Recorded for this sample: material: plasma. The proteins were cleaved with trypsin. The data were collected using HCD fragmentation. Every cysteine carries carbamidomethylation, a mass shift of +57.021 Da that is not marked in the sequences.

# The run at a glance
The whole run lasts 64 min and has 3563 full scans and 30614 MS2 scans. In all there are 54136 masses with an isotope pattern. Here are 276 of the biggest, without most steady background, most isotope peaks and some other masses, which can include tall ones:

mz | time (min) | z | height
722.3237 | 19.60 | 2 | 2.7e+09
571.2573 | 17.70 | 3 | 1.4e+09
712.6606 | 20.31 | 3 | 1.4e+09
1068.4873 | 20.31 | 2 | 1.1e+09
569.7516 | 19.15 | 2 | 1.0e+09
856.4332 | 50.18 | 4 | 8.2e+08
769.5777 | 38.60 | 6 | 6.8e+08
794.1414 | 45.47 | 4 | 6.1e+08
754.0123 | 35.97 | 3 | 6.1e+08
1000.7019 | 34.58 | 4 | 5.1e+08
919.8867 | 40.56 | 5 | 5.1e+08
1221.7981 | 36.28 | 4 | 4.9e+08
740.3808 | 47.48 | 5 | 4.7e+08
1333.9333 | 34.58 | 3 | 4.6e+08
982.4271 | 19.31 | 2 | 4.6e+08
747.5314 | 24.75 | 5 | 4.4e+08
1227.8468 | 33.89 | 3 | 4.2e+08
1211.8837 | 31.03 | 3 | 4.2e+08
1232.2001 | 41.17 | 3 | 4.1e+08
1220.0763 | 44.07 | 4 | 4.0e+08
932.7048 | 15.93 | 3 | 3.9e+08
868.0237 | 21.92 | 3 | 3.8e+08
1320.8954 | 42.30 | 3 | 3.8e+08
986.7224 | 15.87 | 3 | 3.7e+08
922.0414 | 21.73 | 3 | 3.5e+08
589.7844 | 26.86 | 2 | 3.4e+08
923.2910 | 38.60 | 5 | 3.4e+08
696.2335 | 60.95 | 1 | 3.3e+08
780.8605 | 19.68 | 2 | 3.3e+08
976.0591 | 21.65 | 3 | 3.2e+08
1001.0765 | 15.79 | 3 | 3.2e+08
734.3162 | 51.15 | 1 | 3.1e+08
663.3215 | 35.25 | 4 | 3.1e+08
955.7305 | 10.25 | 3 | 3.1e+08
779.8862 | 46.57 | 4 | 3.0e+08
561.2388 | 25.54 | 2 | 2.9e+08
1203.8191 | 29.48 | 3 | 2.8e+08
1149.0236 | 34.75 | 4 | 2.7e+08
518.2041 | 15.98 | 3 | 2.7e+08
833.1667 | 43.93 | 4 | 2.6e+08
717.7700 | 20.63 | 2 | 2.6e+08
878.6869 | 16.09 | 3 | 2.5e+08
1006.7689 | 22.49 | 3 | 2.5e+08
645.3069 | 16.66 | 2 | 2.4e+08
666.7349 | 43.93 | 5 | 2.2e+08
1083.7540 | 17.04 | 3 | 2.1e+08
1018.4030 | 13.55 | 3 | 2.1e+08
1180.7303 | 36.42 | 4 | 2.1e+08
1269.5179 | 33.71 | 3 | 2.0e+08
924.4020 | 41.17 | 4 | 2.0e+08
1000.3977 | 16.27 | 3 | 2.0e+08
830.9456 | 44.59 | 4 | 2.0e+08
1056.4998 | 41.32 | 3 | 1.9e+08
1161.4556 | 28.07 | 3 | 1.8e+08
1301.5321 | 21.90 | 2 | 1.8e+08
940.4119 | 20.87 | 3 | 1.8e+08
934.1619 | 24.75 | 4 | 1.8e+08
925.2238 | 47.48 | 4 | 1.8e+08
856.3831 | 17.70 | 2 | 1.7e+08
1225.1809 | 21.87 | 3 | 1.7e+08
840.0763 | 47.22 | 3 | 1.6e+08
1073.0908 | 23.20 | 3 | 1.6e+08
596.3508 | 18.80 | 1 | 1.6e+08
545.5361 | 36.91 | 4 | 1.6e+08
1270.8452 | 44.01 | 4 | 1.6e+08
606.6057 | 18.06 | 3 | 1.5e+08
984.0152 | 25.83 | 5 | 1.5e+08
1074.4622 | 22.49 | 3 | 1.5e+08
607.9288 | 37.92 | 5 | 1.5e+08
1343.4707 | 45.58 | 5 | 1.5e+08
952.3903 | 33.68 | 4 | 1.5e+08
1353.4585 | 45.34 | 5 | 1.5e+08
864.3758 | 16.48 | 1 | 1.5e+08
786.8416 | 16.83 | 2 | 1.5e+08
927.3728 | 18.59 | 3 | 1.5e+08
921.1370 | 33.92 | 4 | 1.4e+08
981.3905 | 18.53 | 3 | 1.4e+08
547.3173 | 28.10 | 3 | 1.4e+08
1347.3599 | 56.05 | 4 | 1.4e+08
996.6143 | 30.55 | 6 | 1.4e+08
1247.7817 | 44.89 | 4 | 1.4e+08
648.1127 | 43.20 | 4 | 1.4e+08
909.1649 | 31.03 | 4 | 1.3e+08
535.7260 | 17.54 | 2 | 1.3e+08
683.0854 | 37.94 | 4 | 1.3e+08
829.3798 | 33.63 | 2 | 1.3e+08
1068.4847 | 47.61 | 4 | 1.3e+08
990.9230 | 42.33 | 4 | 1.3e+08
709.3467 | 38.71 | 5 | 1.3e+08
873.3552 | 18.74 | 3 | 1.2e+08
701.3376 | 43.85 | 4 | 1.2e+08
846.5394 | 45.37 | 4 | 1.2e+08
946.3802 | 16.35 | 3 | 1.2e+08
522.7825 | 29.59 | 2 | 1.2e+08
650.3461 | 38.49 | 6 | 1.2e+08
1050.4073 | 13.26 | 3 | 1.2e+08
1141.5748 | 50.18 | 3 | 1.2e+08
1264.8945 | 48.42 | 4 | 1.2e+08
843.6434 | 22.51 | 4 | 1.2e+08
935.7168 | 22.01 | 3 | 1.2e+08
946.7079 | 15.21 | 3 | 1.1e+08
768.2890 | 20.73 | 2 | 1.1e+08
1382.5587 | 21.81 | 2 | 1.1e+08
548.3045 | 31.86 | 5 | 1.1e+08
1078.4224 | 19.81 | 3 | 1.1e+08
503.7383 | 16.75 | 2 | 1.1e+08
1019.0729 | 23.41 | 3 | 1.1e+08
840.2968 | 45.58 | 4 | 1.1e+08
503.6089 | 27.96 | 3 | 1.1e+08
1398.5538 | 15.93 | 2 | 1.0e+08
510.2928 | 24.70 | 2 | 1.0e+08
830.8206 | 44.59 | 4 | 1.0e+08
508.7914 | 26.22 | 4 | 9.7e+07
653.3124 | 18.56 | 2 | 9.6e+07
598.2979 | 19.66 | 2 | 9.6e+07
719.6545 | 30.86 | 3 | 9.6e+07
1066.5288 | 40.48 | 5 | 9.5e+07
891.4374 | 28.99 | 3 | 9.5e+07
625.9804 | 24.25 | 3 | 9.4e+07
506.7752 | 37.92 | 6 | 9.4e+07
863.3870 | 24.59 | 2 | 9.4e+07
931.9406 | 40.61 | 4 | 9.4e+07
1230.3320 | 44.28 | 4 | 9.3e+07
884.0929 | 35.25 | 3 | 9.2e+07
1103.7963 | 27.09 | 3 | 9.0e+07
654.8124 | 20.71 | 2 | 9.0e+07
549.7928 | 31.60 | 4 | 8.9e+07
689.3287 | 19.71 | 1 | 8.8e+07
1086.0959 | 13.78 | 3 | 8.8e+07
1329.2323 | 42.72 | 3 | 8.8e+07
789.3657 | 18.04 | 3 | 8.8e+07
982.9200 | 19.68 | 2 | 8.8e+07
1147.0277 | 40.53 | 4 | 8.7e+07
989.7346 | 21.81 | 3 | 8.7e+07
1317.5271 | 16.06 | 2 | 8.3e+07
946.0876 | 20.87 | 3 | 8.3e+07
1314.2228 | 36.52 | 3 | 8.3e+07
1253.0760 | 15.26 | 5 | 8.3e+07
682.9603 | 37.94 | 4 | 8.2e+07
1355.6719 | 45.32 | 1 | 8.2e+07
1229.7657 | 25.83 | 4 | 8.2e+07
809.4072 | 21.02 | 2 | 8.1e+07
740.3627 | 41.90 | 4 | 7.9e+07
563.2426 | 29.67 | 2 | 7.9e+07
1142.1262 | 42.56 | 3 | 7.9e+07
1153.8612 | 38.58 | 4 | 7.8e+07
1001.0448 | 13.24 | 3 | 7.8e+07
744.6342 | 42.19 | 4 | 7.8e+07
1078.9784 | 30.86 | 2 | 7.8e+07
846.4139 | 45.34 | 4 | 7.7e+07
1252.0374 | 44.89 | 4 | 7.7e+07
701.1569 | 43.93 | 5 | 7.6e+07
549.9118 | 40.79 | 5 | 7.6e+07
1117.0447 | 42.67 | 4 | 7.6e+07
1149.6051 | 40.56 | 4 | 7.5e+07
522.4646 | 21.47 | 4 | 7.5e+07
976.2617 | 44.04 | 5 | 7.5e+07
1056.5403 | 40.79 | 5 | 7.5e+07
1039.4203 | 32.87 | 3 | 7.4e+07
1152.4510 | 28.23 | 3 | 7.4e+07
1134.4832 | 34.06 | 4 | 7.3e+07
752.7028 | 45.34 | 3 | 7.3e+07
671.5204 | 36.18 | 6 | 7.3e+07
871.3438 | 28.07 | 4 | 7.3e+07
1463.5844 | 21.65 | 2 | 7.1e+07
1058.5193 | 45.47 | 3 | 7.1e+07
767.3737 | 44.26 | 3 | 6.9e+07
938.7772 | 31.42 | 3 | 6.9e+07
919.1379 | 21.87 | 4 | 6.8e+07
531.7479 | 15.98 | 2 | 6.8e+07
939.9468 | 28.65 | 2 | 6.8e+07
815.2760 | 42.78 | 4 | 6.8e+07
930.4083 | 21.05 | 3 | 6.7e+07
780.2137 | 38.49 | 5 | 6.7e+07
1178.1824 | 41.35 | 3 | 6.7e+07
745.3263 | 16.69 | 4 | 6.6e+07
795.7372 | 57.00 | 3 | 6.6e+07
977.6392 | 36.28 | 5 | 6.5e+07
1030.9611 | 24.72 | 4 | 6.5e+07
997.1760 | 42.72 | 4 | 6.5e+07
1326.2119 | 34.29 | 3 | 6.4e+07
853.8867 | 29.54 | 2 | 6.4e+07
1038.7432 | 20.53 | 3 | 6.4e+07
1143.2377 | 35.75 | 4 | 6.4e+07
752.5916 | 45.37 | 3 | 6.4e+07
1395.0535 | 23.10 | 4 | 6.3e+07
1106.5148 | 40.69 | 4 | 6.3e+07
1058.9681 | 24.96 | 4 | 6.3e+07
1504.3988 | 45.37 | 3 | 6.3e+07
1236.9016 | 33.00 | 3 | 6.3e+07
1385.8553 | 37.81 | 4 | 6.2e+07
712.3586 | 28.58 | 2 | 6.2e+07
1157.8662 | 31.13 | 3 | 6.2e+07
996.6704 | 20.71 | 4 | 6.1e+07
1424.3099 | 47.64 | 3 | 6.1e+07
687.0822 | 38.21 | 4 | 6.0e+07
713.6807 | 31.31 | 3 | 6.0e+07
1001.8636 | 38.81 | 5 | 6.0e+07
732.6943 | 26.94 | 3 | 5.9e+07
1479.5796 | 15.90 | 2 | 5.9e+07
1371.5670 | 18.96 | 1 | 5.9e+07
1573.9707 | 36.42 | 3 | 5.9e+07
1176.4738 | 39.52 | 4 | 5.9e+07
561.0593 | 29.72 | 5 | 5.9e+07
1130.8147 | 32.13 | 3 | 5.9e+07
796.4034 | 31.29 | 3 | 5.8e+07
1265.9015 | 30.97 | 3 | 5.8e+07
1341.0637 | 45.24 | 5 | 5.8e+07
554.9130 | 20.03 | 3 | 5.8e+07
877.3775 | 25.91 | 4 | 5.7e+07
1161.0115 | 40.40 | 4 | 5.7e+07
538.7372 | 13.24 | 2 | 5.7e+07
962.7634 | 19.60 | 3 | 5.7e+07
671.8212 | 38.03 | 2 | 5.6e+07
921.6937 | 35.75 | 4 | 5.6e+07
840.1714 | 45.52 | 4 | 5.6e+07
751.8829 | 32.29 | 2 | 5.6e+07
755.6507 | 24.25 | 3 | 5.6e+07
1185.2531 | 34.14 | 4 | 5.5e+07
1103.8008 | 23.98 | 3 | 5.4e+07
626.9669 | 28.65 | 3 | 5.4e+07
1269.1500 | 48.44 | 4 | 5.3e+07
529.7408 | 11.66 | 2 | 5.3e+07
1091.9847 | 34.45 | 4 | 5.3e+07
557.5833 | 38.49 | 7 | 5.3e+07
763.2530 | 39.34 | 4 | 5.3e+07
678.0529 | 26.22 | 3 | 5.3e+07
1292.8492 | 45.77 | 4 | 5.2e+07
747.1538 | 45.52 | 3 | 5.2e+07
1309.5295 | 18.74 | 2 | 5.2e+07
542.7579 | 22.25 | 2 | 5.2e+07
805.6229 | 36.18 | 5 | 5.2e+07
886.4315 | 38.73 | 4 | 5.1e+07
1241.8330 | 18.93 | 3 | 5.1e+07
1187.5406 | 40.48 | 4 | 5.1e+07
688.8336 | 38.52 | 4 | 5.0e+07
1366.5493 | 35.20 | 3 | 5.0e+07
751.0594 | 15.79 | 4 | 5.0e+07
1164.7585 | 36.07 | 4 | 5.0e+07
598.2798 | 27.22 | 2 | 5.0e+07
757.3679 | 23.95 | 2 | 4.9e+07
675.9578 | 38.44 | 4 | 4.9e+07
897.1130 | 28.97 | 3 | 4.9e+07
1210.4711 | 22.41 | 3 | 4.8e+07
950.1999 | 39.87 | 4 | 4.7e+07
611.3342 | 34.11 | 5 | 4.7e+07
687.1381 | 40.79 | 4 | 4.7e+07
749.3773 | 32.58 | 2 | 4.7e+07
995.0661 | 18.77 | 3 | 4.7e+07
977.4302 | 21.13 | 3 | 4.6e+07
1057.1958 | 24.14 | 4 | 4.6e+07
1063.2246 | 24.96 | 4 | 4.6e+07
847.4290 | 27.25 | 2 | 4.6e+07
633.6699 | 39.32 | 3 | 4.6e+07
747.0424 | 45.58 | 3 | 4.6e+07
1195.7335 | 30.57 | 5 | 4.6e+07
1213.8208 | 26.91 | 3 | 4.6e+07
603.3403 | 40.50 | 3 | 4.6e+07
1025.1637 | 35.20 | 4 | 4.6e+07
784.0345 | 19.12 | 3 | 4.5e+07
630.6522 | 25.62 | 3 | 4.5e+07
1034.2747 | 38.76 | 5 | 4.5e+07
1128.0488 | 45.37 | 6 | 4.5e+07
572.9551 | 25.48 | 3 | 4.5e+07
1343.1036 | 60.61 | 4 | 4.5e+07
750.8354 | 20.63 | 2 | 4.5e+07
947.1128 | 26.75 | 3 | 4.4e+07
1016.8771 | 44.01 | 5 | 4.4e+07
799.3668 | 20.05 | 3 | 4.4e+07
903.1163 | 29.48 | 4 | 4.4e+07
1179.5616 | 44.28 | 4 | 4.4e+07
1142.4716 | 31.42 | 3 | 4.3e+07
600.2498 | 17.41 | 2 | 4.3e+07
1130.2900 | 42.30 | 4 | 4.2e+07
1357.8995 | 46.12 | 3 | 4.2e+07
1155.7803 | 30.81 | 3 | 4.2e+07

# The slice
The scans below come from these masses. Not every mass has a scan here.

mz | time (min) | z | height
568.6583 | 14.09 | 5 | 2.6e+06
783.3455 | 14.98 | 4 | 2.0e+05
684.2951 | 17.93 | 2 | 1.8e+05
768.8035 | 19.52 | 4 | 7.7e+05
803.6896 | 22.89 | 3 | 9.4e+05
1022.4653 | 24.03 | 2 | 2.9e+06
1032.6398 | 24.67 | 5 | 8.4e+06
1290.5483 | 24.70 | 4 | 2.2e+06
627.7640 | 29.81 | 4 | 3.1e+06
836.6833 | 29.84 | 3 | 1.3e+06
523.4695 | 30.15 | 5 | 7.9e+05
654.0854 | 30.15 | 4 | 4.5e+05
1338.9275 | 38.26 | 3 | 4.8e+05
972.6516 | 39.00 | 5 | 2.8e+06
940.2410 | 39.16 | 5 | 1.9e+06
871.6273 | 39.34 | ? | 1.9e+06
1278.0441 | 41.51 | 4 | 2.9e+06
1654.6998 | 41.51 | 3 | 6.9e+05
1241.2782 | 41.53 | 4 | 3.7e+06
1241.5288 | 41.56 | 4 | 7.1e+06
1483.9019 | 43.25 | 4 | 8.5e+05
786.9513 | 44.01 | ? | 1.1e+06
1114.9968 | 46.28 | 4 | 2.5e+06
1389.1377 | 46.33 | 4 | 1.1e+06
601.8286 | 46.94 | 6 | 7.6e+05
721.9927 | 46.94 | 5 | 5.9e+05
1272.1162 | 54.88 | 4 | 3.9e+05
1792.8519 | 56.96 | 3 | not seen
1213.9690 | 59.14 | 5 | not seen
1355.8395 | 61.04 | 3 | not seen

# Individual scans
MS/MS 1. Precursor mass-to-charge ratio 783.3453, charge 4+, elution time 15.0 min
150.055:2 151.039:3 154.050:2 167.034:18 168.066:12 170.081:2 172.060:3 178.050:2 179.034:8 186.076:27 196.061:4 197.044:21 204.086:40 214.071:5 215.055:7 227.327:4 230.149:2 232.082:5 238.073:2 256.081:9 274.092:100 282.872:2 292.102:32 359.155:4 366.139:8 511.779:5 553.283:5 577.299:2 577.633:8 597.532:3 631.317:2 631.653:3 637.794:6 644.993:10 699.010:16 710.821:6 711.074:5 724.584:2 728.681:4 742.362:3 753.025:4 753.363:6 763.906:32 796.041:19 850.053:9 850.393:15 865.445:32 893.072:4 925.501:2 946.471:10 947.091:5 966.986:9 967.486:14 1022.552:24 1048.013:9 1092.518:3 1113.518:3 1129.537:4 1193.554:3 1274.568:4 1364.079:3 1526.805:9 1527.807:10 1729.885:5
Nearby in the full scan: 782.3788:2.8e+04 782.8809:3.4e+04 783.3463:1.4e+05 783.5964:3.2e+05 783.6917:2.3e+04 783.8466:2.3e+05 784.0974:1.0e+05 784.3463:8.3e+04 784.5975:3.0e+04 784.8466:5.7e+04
Peak assignments: nothing assigned
Possible identities: no reliable match

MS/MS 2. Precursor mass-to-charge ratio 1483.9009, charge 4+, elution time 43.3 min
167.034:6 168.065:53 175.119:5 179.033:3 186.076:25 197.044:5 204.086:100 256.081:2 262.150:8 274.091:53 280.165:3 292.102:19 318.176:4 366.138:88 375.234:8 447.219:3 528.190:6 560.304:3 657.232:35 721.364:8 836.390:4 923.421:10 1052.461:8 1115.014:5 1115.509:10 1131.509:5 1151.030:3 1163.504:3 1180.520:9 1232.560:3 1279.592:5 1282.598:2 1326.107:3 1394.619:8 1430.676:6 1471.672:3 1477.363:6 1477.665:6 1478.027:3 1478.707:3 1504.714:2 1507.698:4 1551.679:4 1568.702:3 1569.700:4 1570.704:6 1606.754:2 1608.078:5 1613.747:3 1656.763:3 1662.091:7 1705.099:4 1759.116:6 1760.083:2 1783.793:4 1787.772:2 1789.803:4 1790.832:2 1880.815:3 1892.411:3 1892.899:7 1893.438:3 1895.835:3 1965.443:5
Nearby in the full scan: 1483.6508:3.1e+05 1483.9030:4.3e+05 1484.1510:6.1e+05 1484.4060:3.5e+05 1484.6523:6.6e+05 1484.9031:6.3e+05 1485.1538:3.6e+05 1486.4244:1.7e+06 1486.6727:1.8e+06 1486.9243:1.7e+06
Peak assignments: 168.065 HexNAc-2H2O, 175.119 y1, 186.076 HexNAc-H2O, 204.086 HexNAc, 262.150 y2, 274.091 NeuAc-H2O, 292.102 NeuAc, 366.138 HexHexNAc, 375.234 y3, 528.190 Hex2HexNAc, 657.232 HexHexNAcNeuAc, 721.364 y6, 836.390 y7, 923.421 y8, 1052.461 y9, 1163.504 y10-NH3, 1180.520 y10, 1279.592 y11, 1394.619 y12, 1507.698 y13, 1606.754 y14, 1892.411 Y1 2+, 1892.899 Y1 2+ 13C, 1965.443 Y1+Fuc 2+
Possible identities:
1. IADAHLDRVEN[Glycan:HexNAc4Hex5Fuc1NeuAc2]TTVYYLVLDVQESDCSVLSR picked at isotope +1 (0.90)

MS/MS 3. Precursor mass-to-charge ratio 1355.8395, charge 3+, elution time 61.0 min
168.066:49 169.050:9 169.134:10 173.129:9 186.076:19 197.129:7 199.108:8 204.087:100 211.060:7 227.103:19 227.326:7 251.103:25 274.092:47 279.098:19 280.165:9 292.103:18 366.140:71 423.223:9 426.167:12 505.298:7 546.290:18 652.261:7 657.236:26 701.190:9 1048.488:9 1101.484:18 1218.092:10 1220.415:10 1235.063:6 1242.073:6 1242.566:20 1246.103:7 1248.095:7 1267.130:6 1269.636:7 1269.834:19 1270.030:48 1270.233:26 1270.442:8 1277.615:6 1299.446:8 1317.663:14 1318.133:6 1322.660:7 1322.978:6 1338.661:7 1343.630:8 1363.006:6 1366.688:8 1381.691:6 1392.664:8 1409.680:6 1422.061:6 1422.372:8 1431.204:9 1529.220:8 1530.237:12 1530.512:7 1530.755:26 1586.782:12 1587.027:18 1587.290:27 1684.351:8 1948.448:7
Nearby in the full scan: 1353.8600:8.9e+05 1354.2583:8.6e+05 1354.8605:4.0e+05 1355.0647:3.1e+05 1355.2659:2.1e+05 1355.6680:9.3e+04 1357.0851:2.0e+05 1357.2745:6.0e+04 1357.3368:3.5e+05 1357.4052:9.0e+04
Peak assignments: nothing assigned
Possible identities: none found

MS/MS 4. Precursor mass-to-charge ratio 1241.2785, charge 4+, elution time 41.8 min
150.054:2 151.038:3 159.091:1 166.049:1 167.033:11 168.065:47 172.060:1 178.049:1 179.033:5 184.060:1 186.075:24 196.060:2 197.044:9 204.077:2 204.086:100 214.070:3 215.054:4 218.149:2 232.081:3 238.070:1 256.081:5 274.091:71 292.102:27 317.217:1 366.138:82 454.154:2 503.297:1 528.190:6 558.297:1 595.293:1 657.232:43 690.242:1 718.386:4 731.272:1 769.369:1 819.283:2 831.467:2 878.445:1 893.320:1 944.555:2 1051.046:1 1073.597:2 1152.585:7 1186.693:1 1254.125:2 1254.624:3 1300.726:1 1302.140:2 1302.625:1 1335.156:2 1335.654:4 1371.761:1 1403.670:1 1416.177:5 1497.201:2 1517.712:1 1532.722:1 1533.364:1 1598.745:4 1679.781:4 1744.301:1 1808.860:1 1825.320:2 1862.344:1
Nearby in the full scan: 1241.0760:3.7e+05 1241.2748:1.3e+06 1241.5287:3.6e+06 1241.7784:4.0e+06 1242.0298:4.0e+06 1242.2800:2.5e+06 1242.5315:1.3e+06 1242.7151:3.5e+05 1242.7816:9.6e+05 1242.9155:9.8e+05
Peak assignments: 159.091 immonium W, 168.065 HexNAc-2H2O, 186.075 HexNAc-H2O, 204.086 HexNAc, 218.149 y2, 274.091 NeuAc-H2O, 292.102 NeuAc, 317.217 y3, 366.138 HexHexNAc, 503.297 y4, 528.190 Hex2HexNAc, 657.232 HexHexNAcNeuAc, 718.386 y6, 831.467 y7, 944.555 y8, 1051.046 Y0 2+, 1073.597 y9, 1152.585 Y1 2+, 1254.125 Y2 2+, 1254.624 Y2 2+ 13C, 1300.726 y11, 1335.156 Y3 2+, 1335.654 Y3 2+ 13C, 1371.761 y12, 1416.177 Y4 2+, 1497.201 Y5 2+
Possible identities:
1. VLSN[Glycan:HexNAc5Hex6NeuAc3]NSDANLELINTWVAK (0.90)

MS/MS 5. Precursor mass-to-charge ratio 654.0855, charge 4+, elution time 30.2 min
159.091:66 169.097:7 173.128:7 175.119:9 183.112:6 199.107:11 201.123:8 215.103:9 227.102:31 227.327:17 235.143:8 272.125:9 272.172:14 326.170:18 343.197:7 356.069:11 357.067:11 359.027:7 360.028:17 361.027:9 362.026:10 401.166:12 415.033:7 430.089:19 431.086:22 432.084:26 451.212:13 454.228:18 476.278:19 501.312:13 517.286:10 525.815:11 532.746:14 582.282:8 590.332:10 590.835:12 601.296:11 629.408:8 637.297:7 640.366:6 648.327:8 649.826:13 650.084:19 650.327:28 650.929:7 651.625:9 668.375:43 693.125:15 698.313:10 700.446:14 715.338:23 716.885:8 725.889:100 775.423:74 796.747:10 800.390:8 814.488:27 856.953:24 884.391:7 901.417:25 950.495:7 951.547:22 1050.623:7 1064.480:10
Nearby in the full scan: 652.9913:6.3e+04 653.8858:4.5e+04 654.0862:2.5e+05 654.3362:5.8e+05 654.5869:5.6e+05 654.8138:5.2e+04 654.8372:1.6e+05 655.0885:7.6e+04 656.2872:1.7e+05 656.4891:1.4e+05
Peak assignments: 159.091 immonium W, 175.119 y1, 199.107 a2, 215.103 int. VD, 227.102 b2, 272.125 int. VDG, 272.172 y2, 326.170 b3, 401.166 int. DGVE, 454.228 b4, 476.278 y8 2+, 501.312 y4, 517.286 y14 3+, 525.815 y9 2+, 590.332 y10 2+, 590.835 y10 2+ 13C, 601.296 b5, 629.408 y5, 649.826 precursor-NH3 4+, 668.375 y12 2+, 698.313 b6-NH3, 700.446 y6, 715.338 b6, 716.885 y13-H2O 2+, 725.889 y13 2+, 775.423 y14 2+, 814.488 y7, 856.953 y15 2+, 884.391 b7-NH3, 901.417 b7, 951.547 y8, 1050.623 y9, 1064.480 b8
Possible identities:
1. PEVQFNWYVDGVEVHNAKTKPR (0.99)

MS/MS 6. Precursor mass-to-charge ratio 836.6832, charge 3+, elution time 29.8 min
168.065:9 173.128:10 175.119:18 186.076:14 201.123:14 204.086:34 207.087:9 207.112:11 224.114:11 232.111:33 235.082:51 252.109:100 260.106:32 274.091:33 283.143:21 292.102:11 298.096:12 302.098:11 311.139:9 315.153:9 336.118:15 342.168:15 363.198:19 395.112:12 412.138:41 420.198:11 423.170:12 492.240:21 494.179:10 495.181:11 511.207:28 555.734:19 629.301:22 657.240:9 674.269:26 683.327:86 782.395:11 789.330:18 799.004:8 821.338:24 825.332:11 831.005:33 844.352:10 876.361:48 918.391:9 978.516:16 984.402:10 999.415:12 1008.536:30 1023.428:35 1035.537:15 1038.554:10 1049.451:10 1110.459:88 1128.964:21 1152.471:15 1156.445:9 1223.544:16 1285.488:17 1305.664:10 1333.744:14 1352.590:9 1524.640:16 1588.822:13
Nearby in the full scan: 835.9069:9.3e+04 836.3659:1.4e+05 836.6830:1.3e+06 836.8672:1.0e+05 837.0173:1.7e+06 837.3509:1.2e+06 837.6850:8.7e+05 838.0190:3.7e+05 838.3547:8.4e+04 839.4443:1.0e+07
Peak assignments: 173.128 int. IS-CO, 175.119 y1, 201.123 int. IS, 224.114 a2, 232.111 int. CV-CO, 235.082 b2-NH3, 252.109 b2, 260.106 int. CV, 283.143 int. YF-CO, 298.096 int. HC, 302.098 int. GDE, 311.139 int. YF, 315.153 y5 2+, 336.118 int. YGD, 363.198 y3, 395.112 b3-NH3, 412.138 b3, 423.170 int. CVY, 492.240 y4, 494.179 b4-NH3, 511.207 b4, 555.734 y9 2+, 629.301 y5, 657.240 b5-NH3, 674.269 b5, 789.330 y6, 821.338 b6, 831.005 precursor-NH3 3+, 844.352 y14 2+, 876.361 y7, 984.402 b7, 999.415 y16 2+, 1023.428 y8, 1110.459 y9, 1128.964 y18 2+, 1156.445 b9, 1223.544 y10, 1285.488 b10, 1352.590 y11, 1524.640 y13
Possible identities:
1. NHCVYFYGDEISFSCHETSR (0.99)

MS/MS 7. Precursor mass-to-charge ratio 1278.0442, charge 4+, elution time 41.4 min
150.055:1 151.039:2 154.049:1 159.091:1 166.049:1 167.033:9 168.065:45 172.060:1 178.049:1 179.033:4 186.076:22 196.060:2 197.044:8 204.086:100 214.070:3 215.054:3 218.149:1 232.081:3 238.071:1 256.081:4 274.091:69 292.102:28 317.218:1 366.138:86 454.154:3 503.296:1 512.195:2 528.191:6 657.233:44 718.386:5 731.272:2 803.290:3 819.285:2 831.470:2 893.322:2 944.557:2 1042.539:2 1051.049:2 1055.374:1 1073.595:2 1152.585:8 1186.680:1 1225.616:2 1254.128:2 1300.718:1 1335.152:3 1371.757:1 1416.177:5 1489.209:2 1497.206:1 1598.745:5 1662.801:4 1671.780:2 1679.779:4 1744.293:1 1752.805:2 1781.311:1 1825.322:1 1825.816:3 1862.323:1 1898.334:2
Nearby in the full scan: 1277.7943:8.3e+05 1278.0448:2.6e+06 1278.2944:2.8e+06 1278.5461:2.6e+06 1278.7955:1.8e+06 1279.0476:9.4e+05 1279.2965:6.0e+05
Peak assignments: 159.091 immonium W, 168.065 HexNAc-2H2O, 186.076 HexNAc-H2O, 204.086 HexNAc, 218.149 y2, 274.091 NeuAc-H2O, 292.102 NeuAc, 317.218 y3, 366.138 HexHexNAc, 503.296 y4, 512.195 HexHexNAcFuc, 528.191 Hex2HexNAc, 657.233 HexHexNAcNeuAc, 718.386 y6, 831.470 y7, 944.557 y8, 1051.049 Y0 2+, 1073.595 y9, 1152.585 Y1 2+, 1186.680 y10, 1225.616 Y1+Fuc 2+, 1254.128 Y2 2+, 1300.718 y11, 1335.152 Y3 2+, 1371.757 y12, 1416.177 Y4 2+, 1497.206 Y5 2+
Possible identities:
1. VLSN[Glycan:HexNAc5Hex6Fuc1NeuAc3]NSDANLELINTWVAK picked at isotope +1 (0.90)

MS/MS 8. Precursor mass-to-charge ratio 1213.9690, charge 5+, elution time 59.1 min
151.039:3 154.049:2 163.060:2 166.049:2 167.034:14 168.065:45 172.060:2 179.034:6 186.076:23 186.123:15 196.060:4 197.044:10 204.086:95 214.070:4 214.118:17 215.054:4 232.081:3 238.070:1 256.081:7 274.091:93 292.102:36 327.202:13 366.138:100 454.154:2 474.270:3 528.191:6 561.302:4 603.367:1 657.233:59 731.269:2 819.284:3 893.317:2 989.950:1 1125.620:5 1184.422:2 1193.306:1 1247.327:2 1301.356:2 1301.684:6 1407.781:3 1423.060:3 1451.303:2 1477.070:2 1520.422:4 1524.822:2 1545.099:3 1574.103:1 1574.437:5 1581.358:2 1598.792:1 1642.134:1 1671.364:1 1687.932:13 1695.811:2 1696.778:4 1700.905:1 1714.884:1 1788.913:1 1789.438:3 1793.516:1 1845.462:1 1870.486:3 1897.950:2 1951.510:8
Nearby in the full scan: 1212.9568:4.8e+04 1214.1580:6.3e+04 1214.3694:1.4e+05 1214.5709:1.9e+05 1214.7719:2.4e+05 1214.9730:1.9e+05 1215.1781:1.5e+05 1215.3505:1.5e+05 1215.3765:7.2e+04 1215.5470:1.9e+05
Peak assignments: nothing assigned
Possible identities: unassigned

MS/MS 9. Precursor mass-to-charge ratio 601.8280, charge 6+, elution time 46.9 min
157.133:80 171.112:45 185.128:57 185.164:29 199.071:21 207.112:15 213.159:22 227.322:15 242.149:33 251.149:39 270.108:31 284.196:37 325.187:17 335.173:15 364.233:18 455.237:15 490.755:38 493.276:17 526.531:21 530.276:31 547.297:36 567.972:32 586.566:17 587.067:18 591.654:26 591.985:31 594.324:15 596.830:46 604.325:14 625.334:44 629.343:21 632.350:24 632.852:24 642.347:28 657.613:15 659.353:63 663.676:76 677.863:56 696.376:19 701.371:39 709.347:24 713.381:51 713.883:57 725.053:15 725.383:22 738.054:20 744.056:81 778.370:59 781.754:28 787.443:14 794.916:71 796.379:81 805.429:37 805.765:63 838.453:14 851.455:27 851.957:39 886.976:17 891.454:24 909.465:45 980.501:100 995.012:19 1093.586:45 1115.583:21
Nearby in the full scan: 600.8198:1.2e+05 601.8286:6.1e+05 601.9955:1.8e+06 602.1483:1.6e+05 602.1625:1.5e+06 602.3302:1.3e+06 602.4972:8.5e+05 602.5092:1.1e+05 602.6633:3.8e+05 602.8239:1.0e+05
Peak assignments: 157.133 int. LA-CO, 171.112 int. VA, 185.128 int. LA, 185.164 int. LV-CO, 213.159 int. LV, 242.149 int. ALG, 251.149 b2, 284.196 int. ALV, 325.187 int. PLN, 335.173 y3, 364.233 b3, 455.237 b8 2+, 490.755 b9 2+, 493.276 b4, 530.276 y15 3+, 547.297 b10 2+, 567.972 y16 3+, 591.654 y17 3+, 591.985 y17 3+ 13C, 594.324 b5, 596.830 b11 2+, 625.334 y18 3+, 632.350 b12 2+, 632.852 b12 2+ 13C, 642.347 y12 2+, 659.353 y6, 663.676 y19 3+, 677.863 y13 2+, 701.371 y20 3+, 709.347 b6, 713.381 y14 2+, 713.883 y14 2+ 13C, 725.053 y21 3+, 725.383 y21 3+ 13C, 744.056 y22 3+, 778.370 b7-H2O, 781.754 y23 3+, 787.443 y7, 794.916 y15 2+, 796.379 b7, 805.429 y24 3+, 805.765 y24 3+ 13C, 838.453 y25 3+, 851.455 y16 2+, 851.957 y16 2+ 13C, 886.976 y17 2+, 891.454 b8-H2O, 909.465 b8, 980.501 b9, 995.012 y19 2+, 1093.586 b10, 1115.583 y22 2+
Possible identities:
1. LHLETDSLALVALGALDTALYAAGSKSHKPLNMGK (0.99)

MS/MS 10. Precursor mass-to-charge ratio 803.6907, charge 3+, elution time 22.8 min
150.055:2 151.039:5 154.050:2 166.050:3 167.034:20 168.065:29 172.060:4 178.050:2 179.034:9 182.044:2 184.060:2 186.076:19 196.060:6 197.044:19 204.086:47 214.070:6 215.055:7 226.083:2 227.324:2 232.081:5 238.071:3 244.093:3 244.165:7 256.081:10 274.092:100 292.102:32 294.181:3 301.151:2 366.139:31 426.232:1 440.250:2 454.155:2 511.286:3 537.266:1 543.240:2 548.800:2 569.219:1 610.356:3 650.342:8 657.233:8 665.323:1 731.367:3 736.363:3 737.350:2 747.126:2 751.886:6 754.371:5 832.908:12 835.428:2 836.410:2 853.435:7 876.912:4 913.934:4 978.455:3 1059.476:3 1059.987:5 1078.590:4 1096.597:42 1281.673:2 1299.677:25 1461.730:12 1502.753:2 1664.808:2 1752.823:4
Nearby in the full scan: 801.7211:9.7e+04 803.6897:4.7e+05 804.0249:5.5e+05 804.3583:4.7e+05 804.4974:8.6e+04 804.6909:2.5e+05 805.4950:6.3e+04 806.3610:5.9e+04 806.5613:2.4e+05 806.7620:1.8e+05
Peak assignments: nothing assigned
Possible identities: no peptide assigned

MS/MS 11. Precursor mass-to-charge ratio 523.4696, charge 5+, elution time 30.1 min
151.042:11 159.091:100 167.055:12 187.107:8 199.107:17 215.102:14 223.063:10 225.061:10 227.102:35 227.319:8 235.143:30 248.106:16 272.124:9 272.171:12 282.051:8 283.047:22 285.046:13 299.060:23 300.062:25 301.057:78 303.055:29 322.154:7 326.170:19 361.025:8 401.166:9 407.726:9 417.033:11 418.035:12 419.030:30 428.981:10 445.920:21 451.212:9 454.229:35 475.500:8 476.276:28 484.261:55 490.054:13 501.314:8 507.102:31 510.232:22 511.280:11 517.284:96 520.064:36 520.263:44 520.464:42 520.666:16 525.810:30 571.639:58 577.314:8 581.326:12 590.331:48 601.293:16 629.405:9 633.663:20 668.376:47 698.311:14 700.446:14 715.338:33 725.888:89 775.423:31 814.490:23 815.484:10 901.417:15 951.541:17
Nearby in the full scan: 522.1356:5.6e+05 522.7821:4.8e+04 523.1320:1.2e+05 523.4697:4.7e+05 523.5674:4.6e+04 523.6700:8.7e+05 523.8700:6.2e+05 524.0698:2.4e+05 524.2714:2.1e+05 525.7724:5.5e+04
The same neutral mass as scan 5, at another charge and at about the same time. Recurring here: that scan's y8, y8 2+, y9 2+, y10 2+, y12 2+, y13 2+, y14 2+ and y14 3+.
Peak assignments: 159.091 immonium W, 187.107 int. VD-CO, 199.107 a2, 215.102 int. VD, 227.102 b2, 272.124 int. VDG, 272.171 y2, 326.170 b3, 401.166 int. DGVE, 445.920 y12 3+, 454.229 b4, 476.276 y8 2+, 484.261 y13 3+, 501.314 y4, 517.284 y14 3+, 520.064 precursor-NH3 5+, 520.263 precursor-NH3 5+ 13C, 520.464 precursor-NH3 5+ 13C2, 520.666 precursor-NH3 5+ 13C3, 525.810 y9 2+, 571.639 y15 3+, 581.326 y10-H2O 2+, 590.331 y10 2+, 601.293 b5, 629.405 y5, 633.663 y16 3+, 668.376 y12 2+, 698.311 b6-NH3, 700.446 y6, 715.338 b6, 725.888 y13 2+, 775.423 y14 2+, 814.490 y7, 901.417 b7, 951.541 y8
Possible identities:
1. PEVQFNWYVDGVEVHNAKTKPR (0.99)

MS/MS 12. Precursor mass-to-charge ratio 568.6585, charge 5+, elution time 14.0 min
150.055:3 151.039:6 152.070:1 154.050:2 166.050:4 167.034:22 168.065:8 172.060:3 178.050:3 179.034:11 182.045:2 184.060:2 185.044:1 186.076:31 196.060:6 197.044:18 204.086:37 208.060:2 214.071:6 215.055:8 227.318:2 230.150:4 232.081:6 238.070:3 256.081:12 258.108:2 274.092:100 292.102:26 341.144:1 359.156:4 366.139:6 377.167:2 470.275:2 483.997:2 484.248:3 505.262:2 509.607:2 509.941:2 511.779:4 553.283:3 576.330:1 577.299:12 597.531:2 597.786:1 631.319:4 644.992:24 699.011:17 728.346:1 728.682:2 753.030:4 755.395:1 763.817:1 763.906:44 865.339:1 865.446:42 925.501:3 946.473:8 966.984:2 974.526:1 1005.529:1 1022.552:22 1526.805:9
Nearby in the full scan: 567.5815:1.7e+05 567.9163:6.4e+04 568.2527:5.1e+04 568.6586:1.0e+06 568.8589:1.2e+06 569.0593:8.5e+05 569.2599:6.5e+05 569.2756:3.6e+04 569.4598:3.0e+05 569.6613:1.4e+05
Peak assignments: nothing assigned
Possible identities: no reliable match

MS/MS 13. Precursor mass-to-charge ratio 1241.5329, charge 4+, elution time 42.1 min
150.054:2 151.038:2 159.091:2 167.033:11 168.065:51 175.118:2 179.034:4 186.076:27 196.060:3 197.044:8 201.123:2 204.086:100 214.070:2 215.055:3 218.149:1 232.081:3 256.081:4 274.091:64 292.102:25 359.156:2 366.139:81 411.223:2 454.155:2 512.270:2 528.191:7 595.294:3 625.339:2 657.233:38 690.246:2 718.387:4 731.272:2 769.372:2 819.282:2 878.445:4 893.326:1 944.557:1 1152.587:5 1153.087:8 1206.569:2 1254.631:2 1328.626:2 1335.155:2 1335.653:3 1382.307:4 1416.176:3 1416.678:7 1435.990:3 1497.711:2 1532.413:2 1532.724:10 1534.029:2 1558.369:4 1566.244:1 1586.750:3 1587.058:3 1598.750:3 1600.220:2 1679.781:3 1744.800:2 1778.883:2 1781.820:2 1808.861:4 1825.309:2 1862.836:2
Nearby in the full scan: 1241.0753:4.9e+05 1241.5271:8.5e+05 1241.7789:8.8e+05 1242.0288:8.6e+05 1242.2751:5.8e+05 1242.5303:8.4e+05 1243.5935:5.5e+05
Peak assignments: nothing assigned
Possible identities: no confident match

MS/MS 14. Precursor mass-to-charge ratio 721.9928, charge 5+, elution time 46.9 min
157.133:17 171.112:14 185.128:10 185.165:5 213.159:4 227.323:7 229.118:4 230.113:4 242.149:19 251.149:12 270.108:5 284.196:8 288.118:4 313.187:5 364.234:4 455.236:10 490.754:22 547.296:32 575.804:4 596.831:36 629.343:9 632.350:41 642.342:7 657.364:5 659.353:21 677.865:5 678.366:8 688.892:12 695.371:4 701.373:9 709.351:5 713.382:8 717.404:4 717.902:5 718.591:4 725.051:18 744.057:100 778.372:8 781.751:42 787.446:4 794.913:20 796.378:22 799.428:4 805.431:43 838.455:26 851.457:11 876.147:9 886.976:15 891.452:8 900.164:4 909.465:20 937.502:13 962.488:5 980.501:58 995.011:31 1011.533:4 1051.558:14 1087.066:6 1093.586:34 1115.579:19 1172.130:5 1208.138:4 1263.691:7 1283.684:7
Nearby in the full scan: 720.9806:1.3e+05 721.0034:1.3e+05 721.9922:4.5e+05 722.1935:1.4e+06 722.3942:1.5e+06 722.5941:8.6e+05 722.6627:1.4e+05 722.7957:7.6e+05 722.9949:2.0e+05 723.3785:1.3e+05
The same neutral mass as scan 9, in a different charge state and at about the same time. The peaks in common include scan 9's y19 2+, y20 3+, y21 3+, y22 2+, y22 3+, y23 3+, y24 3+ and y25 3+.
Peak assignments: 157.133 int. LA-CO, 171.112 int. VA, 185.128 int. LA, 185.165 int. LV-CO, 213.159 int. LV, 229.118 int. LD, 242.149 int. ALG, 251.149 b2, 270.108 int. DTA-H2O, 284.196 int. ALV, 288.118 int. DTA, 313.187 int. ALGA, 364.234 b3, 455.236 b8 2+, 490.754 b9 2+, 547.296 b10 2+, 596.831 b11 2+, 632.350 b12 2+, 642.342 y12 2+, 659.353 y6, 677.865 y13 2+, 678.366 y13 2+ 13C, 688.892 b13 2+, 701.373 y20 3+, 709.351 b6, 713.382 y14 2+, 717.404 b14 2+, 717.902 b14 2+ 13C, 718.591 precursor-NH3 5+, 725.051 y21 3+, 744.057 y22 3+, 778.372 b7-H2O, 781.751 y23 3+, 787.446 y7, 794.913 y15 2+, 796.378 b7, 805.431 y24 3+, 838.455 y25 3+, 851.457 y16 2+, 876.147 y26 3+, 886.976 y17 2+, 891.452 b8-H2O, 909.465 b8, 937.502 y18 2+, 962.488 b9-H2O, 980.501 b9, 995.011 y19 2+, 1011.533 y9, 1051.558 y20 2+, 1087.066 y21 2+, 1093.586 b10, 1115.579 y22 2+, 1172.130 y23 2+, 1263.691 b12, 1283.684 y12
Possible identities:
1. LHLETDSLALVALGALDTALYAAGSKSHKPLNMGK (0.99)

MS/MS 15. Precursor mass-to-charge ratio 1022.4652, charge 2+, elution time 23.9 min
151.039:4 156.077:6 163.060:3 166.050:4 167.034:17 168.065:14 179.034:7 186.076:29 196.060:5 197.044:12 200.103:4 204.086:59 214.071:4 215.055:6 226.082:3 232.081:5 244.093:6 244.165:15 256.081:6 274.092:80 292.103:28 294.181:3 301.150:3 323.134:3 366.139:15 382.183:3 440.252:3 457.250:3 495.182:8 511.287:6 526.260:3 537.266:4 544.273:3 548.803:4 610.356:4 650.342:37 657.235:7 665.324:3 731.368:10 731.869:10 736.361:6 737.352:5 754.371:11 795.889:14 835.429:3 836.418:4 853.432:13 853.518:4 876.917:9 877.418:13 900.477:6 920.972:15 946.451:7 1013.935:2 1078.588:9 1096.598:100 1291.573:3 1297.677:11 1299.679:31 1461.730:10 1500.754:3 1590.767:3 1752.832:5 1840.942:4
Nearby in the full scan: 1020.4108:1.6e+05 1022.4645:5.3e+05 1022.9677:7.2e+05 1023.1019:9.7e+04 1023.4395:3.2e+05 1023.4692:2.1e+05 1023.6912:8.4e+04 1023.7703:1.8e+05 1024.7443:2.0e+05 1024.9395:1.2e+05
Peak assignments: nothing assigned
Possible identities: unidentified

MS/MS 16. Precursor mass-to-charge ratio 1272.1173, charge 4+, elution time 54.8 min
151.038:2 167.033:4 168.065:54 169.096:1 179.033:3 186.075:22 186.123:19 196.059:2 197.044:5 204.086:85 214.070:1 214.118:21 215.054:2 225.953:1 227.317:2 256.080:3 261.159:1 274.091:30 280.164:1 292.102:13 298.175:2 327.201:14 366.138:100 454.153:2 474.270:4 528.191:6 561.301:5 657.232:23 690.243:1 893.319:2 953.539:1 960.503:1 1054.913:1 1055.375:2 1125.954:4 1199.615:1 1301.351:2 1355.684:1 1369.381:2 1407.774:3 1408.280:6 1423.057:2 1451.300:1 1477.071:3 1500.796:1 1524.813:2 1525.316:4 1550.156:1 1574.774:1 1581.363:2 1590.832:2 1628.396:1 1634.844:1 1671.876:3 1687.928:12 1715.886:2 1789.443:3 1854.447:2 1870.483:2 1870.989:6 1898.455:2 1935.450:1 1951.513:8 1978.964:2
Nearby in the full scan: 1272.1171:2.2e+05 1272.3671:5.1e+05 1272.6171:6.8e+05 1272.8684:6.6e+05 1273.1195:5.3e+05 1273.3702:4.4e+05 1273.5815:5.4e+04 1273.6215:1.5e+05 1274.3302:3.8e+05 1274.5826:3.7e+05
Peak assignments: nothing assigned
Possible identities: unassigned

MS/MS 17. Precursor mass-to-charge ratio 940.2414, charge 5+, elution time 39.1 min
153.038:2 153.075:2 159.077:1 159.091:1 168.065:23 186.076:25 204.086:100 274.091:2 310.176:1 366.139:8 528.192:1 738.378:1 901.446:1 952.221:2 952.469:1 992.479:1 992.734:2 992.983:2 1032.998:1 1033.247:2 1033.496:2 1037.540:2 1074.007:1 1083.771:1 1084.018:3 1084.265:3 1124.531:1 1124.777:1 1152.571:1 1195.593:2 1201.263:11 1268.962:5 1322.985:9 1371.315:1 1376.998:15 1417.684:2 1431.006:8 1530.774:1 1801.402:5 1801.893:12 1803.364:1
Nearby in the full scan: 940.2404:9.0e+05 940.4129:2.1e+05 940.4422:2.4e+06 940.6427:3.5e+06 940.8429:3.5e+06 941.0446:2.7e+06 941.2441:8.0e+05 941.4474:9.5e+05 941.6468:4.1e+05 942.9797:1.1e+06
Peak assignments: 159.091 immonium W, 168.065 HexNAc-2H2O, 186.076 HexNAc-H2O, 204.086 HexNAc, 310.176 y2, 366.139 HexHexNAc, 528.192 Hex2HexNAc, 738.378 y6, 992.479 Y3 4+, 992.734 Y3 4+ 13C, 992.983 Y3 4+ 13C2, 1032.998 Y4 4+, 1033.247 Y4 4+ 13C, 1033.496 Y4 4+ 13C2, 1037.540 y8, 1152.571 y9, 1201.263 Y1 3+, 1268.962 Y2 3+, 1322.985 Y3 3+, 1376.998 Y4 3+, 1417.684 y11, 1431.006 Y5 3+, 1530.774 y12, 1801.402 Y1 2+, 1801.893 Y1 2+ 13C
Possible identities:
1. EEQYN[Glycan:HexNAc4Hex3]STYRVVSVLTVLHQDWLNGKEYK (0.90)

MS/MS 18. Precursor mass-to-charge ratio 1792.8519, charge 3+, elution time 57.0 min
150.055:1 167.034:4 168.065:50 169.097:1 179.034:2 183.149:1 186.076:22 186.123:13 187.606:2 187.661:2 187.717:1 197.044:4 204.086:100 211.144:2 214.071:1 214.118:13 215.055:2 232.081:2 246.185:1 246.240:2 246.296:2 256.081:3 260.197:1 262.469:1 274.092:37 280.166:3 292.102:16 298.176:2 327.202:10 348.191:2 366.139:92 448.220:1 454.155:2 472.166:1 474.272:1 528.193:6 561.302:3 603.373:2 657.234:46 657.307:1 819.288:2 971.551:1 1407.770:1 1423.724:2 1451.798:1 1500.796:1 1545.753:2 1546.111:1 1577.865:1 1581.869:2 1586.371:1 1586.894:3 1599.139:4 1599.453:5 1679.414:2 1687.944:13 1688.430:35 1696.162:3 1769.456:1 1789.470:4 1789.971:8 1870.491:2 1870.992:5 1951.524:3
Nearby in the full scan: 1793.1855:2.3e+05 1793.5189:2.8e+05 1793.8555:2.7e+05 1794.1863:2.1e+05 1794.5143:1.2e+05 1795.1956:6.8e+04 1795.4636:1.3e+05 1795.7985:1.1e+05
Peak assignments: 168.065 HexNAc-2H2O, 183.149 int. PL-CO, 186.076 HexNAc-H2O, 186.123 a2, 204.086 HexNAc, 211.144 int. PL, 214.118 b2, 260.197 y2, 274.092 NeuAc-H2O, 280.166 int. SPL-H2O, 292.102 NeuAc, 298.176 int. SPL, 327.202 b3, 348.191 int. IFS, 366.139 HexHexNAc, 474.272 b4, 528.193 Hex2HexNAc, 561.302 b5, 603.373 y5, 657.234 HexHexNAcNeuAc, 971.551 b9, 1586.371 Y0 2+, 1789.470 Y2 2+, 1789.971 Y2 2+ 13C, 1870.491 Y3 2+, 1870.992 Y3 2+ 13C, 1951.524 Y4 2+
Possible identities:
1. NVIFSPLSISTALAFLSLGAHN[Glycan:HexNAc4Hex5NeuAc2]TTLTEILK (0.90)

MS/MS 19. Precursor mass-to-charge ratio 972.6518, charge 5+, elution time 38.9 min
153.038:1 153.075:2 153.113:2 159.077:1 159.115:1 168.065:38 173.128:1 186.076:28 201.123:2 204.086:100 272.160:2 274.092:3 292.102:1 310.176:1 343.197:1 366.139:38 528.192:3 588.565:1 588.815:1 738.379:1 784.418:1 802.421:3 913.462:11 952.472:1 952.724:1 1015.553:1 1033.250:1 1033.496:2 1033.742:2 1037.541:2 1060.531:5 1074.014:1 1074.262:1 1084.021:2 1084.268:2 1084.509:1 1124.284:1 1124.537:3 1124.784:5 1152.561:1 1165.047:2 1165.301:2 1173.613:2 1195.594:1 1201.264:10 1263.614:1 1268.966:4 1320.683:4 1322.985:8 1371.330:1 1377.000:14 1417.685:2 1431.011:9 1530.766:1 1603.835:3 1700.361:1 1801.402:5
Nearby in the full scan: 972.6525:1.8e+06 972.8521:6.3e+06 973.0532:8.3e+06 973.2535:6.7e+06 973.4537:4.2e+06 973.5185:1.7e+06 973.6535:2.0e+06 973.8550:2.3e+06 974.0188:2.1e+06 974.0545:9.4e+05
Peak assignments: 168.065 HexNAc-2H2O, 173.128 int. TV-CO, 186.076 HexNAc-H2O, 201.123 int. TV, 204.086 HexNAc, 310.176 y2, 366.139 HexHexNAc, 528.192 Hex2HexNAc, 738.379 y6, 1037.541 y8, 1152.561 y9, 1201.264 Y1 3+, 1268.966 Y2 3+, 1322.985 Y3 3+, 1377.000 Y4 3+, 1417.685 y11, 1431.011 Y5 3+, 1530.766 y12, 1801.402 Y1 2+
Possible identities:
1. EEQYNSTYRVVSVLTVLHQDWLNGKEYK plus an N-glycan near 1461 Da; its composition is open (0.90)

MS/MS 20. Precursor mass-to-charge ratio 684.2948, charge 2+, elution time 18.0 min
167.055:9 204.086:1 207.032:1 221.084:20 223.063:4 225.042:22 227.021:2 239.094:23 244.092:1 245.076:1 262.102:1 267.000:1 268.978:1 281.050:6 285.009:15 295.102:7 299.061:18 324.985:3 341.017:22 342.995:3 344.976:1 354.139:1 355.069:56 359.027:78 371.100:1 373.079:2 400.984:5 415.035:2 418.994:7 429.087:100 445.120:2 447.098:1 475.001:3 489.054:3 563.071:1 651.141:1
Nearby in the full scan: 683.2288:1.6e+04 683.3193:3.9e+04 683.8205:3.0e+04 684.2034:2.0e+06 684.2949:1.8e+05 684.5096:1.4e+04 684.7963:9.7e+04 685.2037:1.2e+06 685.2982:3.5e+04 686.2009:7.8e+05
Peak assignments: 244.092 y2-H2O, 245.076 y2-NH3, 262.102 y2, 354.139 b3-NH3
Possible identities:
1. QQNAQGGFSSTQD (0.60)

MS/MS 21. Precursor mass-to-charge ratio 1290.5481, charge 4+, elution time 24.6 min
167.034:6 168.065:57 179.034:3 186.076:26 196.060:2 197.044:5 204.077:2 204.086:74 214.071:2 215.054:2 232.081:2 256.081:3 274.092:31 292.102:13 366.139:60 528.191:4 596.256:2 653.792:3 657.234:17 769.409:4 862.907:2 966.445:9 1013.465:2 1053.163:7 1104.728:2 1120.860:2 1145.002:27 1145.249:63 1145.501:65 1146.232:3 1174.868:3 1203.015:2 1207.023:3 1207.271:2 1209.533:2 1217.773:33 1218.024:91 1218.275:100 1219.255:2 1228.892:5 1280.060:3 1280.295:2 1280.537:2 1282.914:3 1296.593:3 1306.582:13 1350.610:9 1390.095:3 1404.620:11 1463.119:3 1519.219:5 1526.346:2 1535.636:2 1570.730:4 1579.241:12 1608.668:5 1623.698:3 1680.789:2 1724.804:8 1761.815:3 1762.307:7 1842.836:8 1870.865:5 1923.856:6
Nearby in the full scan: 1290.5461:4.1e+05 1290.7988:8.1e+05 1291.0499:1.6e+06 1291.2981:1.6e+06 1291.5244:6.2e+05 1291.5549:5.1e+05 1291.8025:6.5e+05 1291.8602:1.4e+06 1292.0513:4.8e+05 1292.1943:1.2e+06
Peak assignments: 168.065 HexNAc-2H2O, 186.076 HexNAc-H2O, 204.086 HexNAc, 274.092 NeuAc-H2O, 292.102 NeuAc, 366.139 HexHexNAc, 528.191 Hex2HexNAc, 596.256 y4, 653.792 y11 2+, 657.234 HexHexNAcNeuAc, 769.409 b6, 966.445 y7, 1053.163 Y1 3+, 1120.860 Y2 3+, 1174.868 Y3 3+, 1209.533 y10, 1228.892 Y4 3+, 1282.914 Y5 3+, 1306.582 y11, 1579.241 Y1 2+, 1680.789 Y2 2+, 1761.815 Y3 2+, 1762.307 Y3 2+ 13C, 1842.836 Y4 2+, 1923.856 Y5 2+
Possible identities:
1. SRYPHKPEINSTTHPGADLQENFCR + an N-glycan of composition HexNAc4Hex5NeuAc2 (+2204.772 Da) (site open) (0.90)

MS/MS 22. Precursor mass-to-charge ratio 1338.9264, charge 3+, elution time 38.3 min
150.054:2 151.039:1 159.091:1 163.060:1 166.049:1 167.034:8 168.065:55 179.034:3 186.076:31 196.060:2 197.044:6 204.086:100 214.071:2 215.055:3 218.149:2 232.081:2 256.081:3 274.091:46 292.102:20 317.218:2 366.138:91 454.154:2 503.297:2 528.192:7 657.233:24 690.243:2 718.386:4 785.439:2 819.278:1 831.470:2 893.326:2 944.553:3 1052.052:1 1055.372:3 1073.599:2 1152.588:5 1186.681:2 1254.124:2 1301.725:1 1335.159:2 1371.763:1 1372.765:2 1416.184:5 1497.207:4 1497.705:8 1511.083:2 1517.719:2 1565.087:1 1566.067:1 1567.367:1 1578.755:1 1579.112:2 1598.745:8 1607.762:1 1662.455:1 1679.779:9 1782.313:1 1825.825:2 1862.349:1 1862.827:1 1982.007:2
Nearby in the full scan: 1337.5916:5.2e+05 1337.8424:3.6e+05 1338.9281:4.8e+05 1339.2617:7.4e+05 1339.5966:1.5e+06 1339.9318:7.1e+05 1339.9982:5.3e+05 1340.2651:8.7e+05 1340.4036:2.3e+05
Peak assignments: 159.091 immonium W, 168.065 HexNAc-2H2O, 186.076 HexNAc-H2O, 204.086 HexNAc, 218.149 y2, 274.091 NeuAc-H2O, 292.102 NeuAc, 317.218 y3, 366.138 HexHexNAc, 503.297 y4, 528.192 Hex2HexNAc, 657.233 HexHexNAcNeuAc, 718.386 y6, 831.470 y7, 944.553 y8, 1073.599 y9, 1152.588 Y1 2+, 1186.681 y10, 1254.124 Y2 2+, 1335.159 Y3 2+, 1371.763 y12, 1372.765 y12 13C, 1416.184 Y4 2+, 1497.207 Y5 2+, 1497.705 Y5 2+ 13C
Possible identities:
1. VLSN[Glycan:HexNAc4Hex5NeuAc1]NSDANLELINTWVAK (0.90)

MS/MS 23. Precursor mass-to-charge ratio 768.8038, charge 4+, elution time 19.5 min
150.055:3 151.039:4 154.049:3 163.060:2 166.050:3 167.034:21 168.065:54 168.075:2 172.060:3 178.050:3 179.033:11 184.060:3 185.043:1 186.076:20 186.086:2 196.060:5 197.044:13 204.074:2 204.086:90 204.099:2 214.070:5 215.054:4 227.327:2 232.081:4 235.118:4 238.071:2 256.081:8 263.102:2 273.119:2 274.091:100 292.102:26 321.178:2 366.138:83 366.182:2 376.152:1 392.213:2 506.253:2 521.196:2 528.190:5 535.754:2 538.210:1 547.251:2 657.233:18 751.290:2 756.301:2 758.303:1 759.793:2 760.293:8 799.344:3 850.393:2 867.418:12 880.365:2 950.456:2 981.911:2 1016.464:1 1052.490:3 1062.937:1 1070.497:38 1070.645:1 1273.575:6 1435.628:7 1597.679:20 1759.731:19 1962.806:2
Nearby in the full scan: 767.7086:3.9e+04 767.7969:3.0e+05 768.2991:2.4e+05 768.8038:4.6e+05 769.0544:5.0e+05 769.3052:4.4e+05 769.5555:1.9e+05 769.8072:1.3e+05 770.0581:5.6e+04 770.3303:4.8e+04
Peak assignments: 168.065 HexNAc-2H2O, 186.076 HexNAc-H2O, 186.086 int. NA, 204.086 HexNAc, 263.102 b2, 273.119 int. NAS, 274.091 NeuAc-H2O, 292.102 NeuAc, 321.178 y3, 366.138 HexHexNAc, 392.213 y4, 506.253 y5, 528.190 Hex2HexNAc, 535.754 Y1 2+, 547.251 b5, 657.233 HexHexNAcNeuAc, 799.344 Y4 2+, 867.418 Y0, 880.365 Y5 2+, 1070.497 Y1, 1273.575 Y2, 1435.628 Y3, 1597.679 Y4, 1759.731 Y5
Possible identities:
1. DFVN[Glycan:HexNAc4Hex5NeuAc2]ASSK (0.90)

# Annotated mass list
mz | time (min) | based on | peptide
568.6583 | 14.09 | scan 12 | unlabelled
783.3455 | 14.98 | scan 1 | unlabelled
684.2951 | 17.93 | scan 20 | QQNAQGGFSSTQD (uncertain)
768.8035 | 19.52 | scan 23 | DFVN[Glycan:HexNAc4Hex5NeuAc2]ASSK
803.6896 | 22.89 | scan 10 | unlabelled
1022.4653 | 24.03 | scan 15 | unlabelled
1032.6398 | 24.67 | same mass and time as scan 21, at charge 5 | SRYPHKPEINSTTHPGADLQENFCR, carrying an N-glycan of composition HexNAc4Hex5NeuAc2 (+2204.772 Da) at an undetermined site
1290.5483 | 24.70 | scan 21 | SRYPHKPEINSTTHPGADLQENFCR + an N-glycan of composition HexNAc4Hex5NeuAc2 (+2204.772 Da) (site open)
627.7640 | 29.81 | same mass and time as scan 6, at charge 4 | NHCVYFYGDEISFSCHETSR
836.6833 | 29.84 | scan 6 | NHCVYFYGDEISFSCHETSR
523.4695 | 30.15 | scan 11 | PEVQFNWYVDGVEVHNAKTKPR
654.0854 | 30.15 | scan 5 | PEVQFNWYVDGVEVHNAKTKPR
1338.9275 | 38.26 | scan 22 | VLSN[Glycan:HexNAc4Hex5NeuAc1]NSDANLELINTWVAK
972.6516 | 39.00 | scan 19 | EEQYNSTYRVVSVLTVLHQDWLNGKEYK with an N-glycan of about 1461 Da, composition not settled
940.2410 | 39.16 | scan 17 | EEQYN[Glycan:HexNAc4Hex3]STYRVVSVLTVLHQDWLNGKEYK
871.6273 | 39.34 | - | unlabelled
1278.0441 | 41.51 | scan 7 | VLSN[Glycan:HexNAc5Hex6Fuc1NeuAc3]NSDANLELINTWVAK picked at isotope +1
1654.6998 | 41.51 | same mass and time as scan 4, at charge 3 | VLSN[Glycan:HexNAc5Hex6NeuAc3]NSDANLELINTWVAK
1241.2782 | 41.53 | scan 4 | VLSN[Glycan:HexNAc5Hex6NeuAc3]NSDANLELINTWVAK
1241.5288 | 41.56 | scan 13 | unlabelled
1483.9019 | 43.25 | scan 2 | IADAHLDRVEN[Glycan:HexNAc4Hex5Fuc1NeuAc2]TTVYYLVLDVQESDCSVLSR picked at isotope +1
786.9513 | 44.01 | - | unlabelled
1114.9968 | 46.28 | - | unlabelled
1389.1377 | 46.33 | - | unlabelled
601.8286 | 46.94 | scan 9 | LHLETDSLALVALGALDTALYAAGSKSHKPLNMGK
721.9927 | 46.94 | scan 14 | LHLETDSLALVALGALDTALYAAGSKSHKPLNMGK
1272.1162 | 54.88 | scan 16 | unlabelled
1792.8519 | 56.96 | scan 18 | NVIFSPLSISTALAFLSLGAHN[Glycan:HexNAc4Hex5NeuAc2]TTLTEILK
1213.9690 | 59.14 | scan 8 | unlabelled
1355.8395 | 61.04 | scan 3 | unlabelled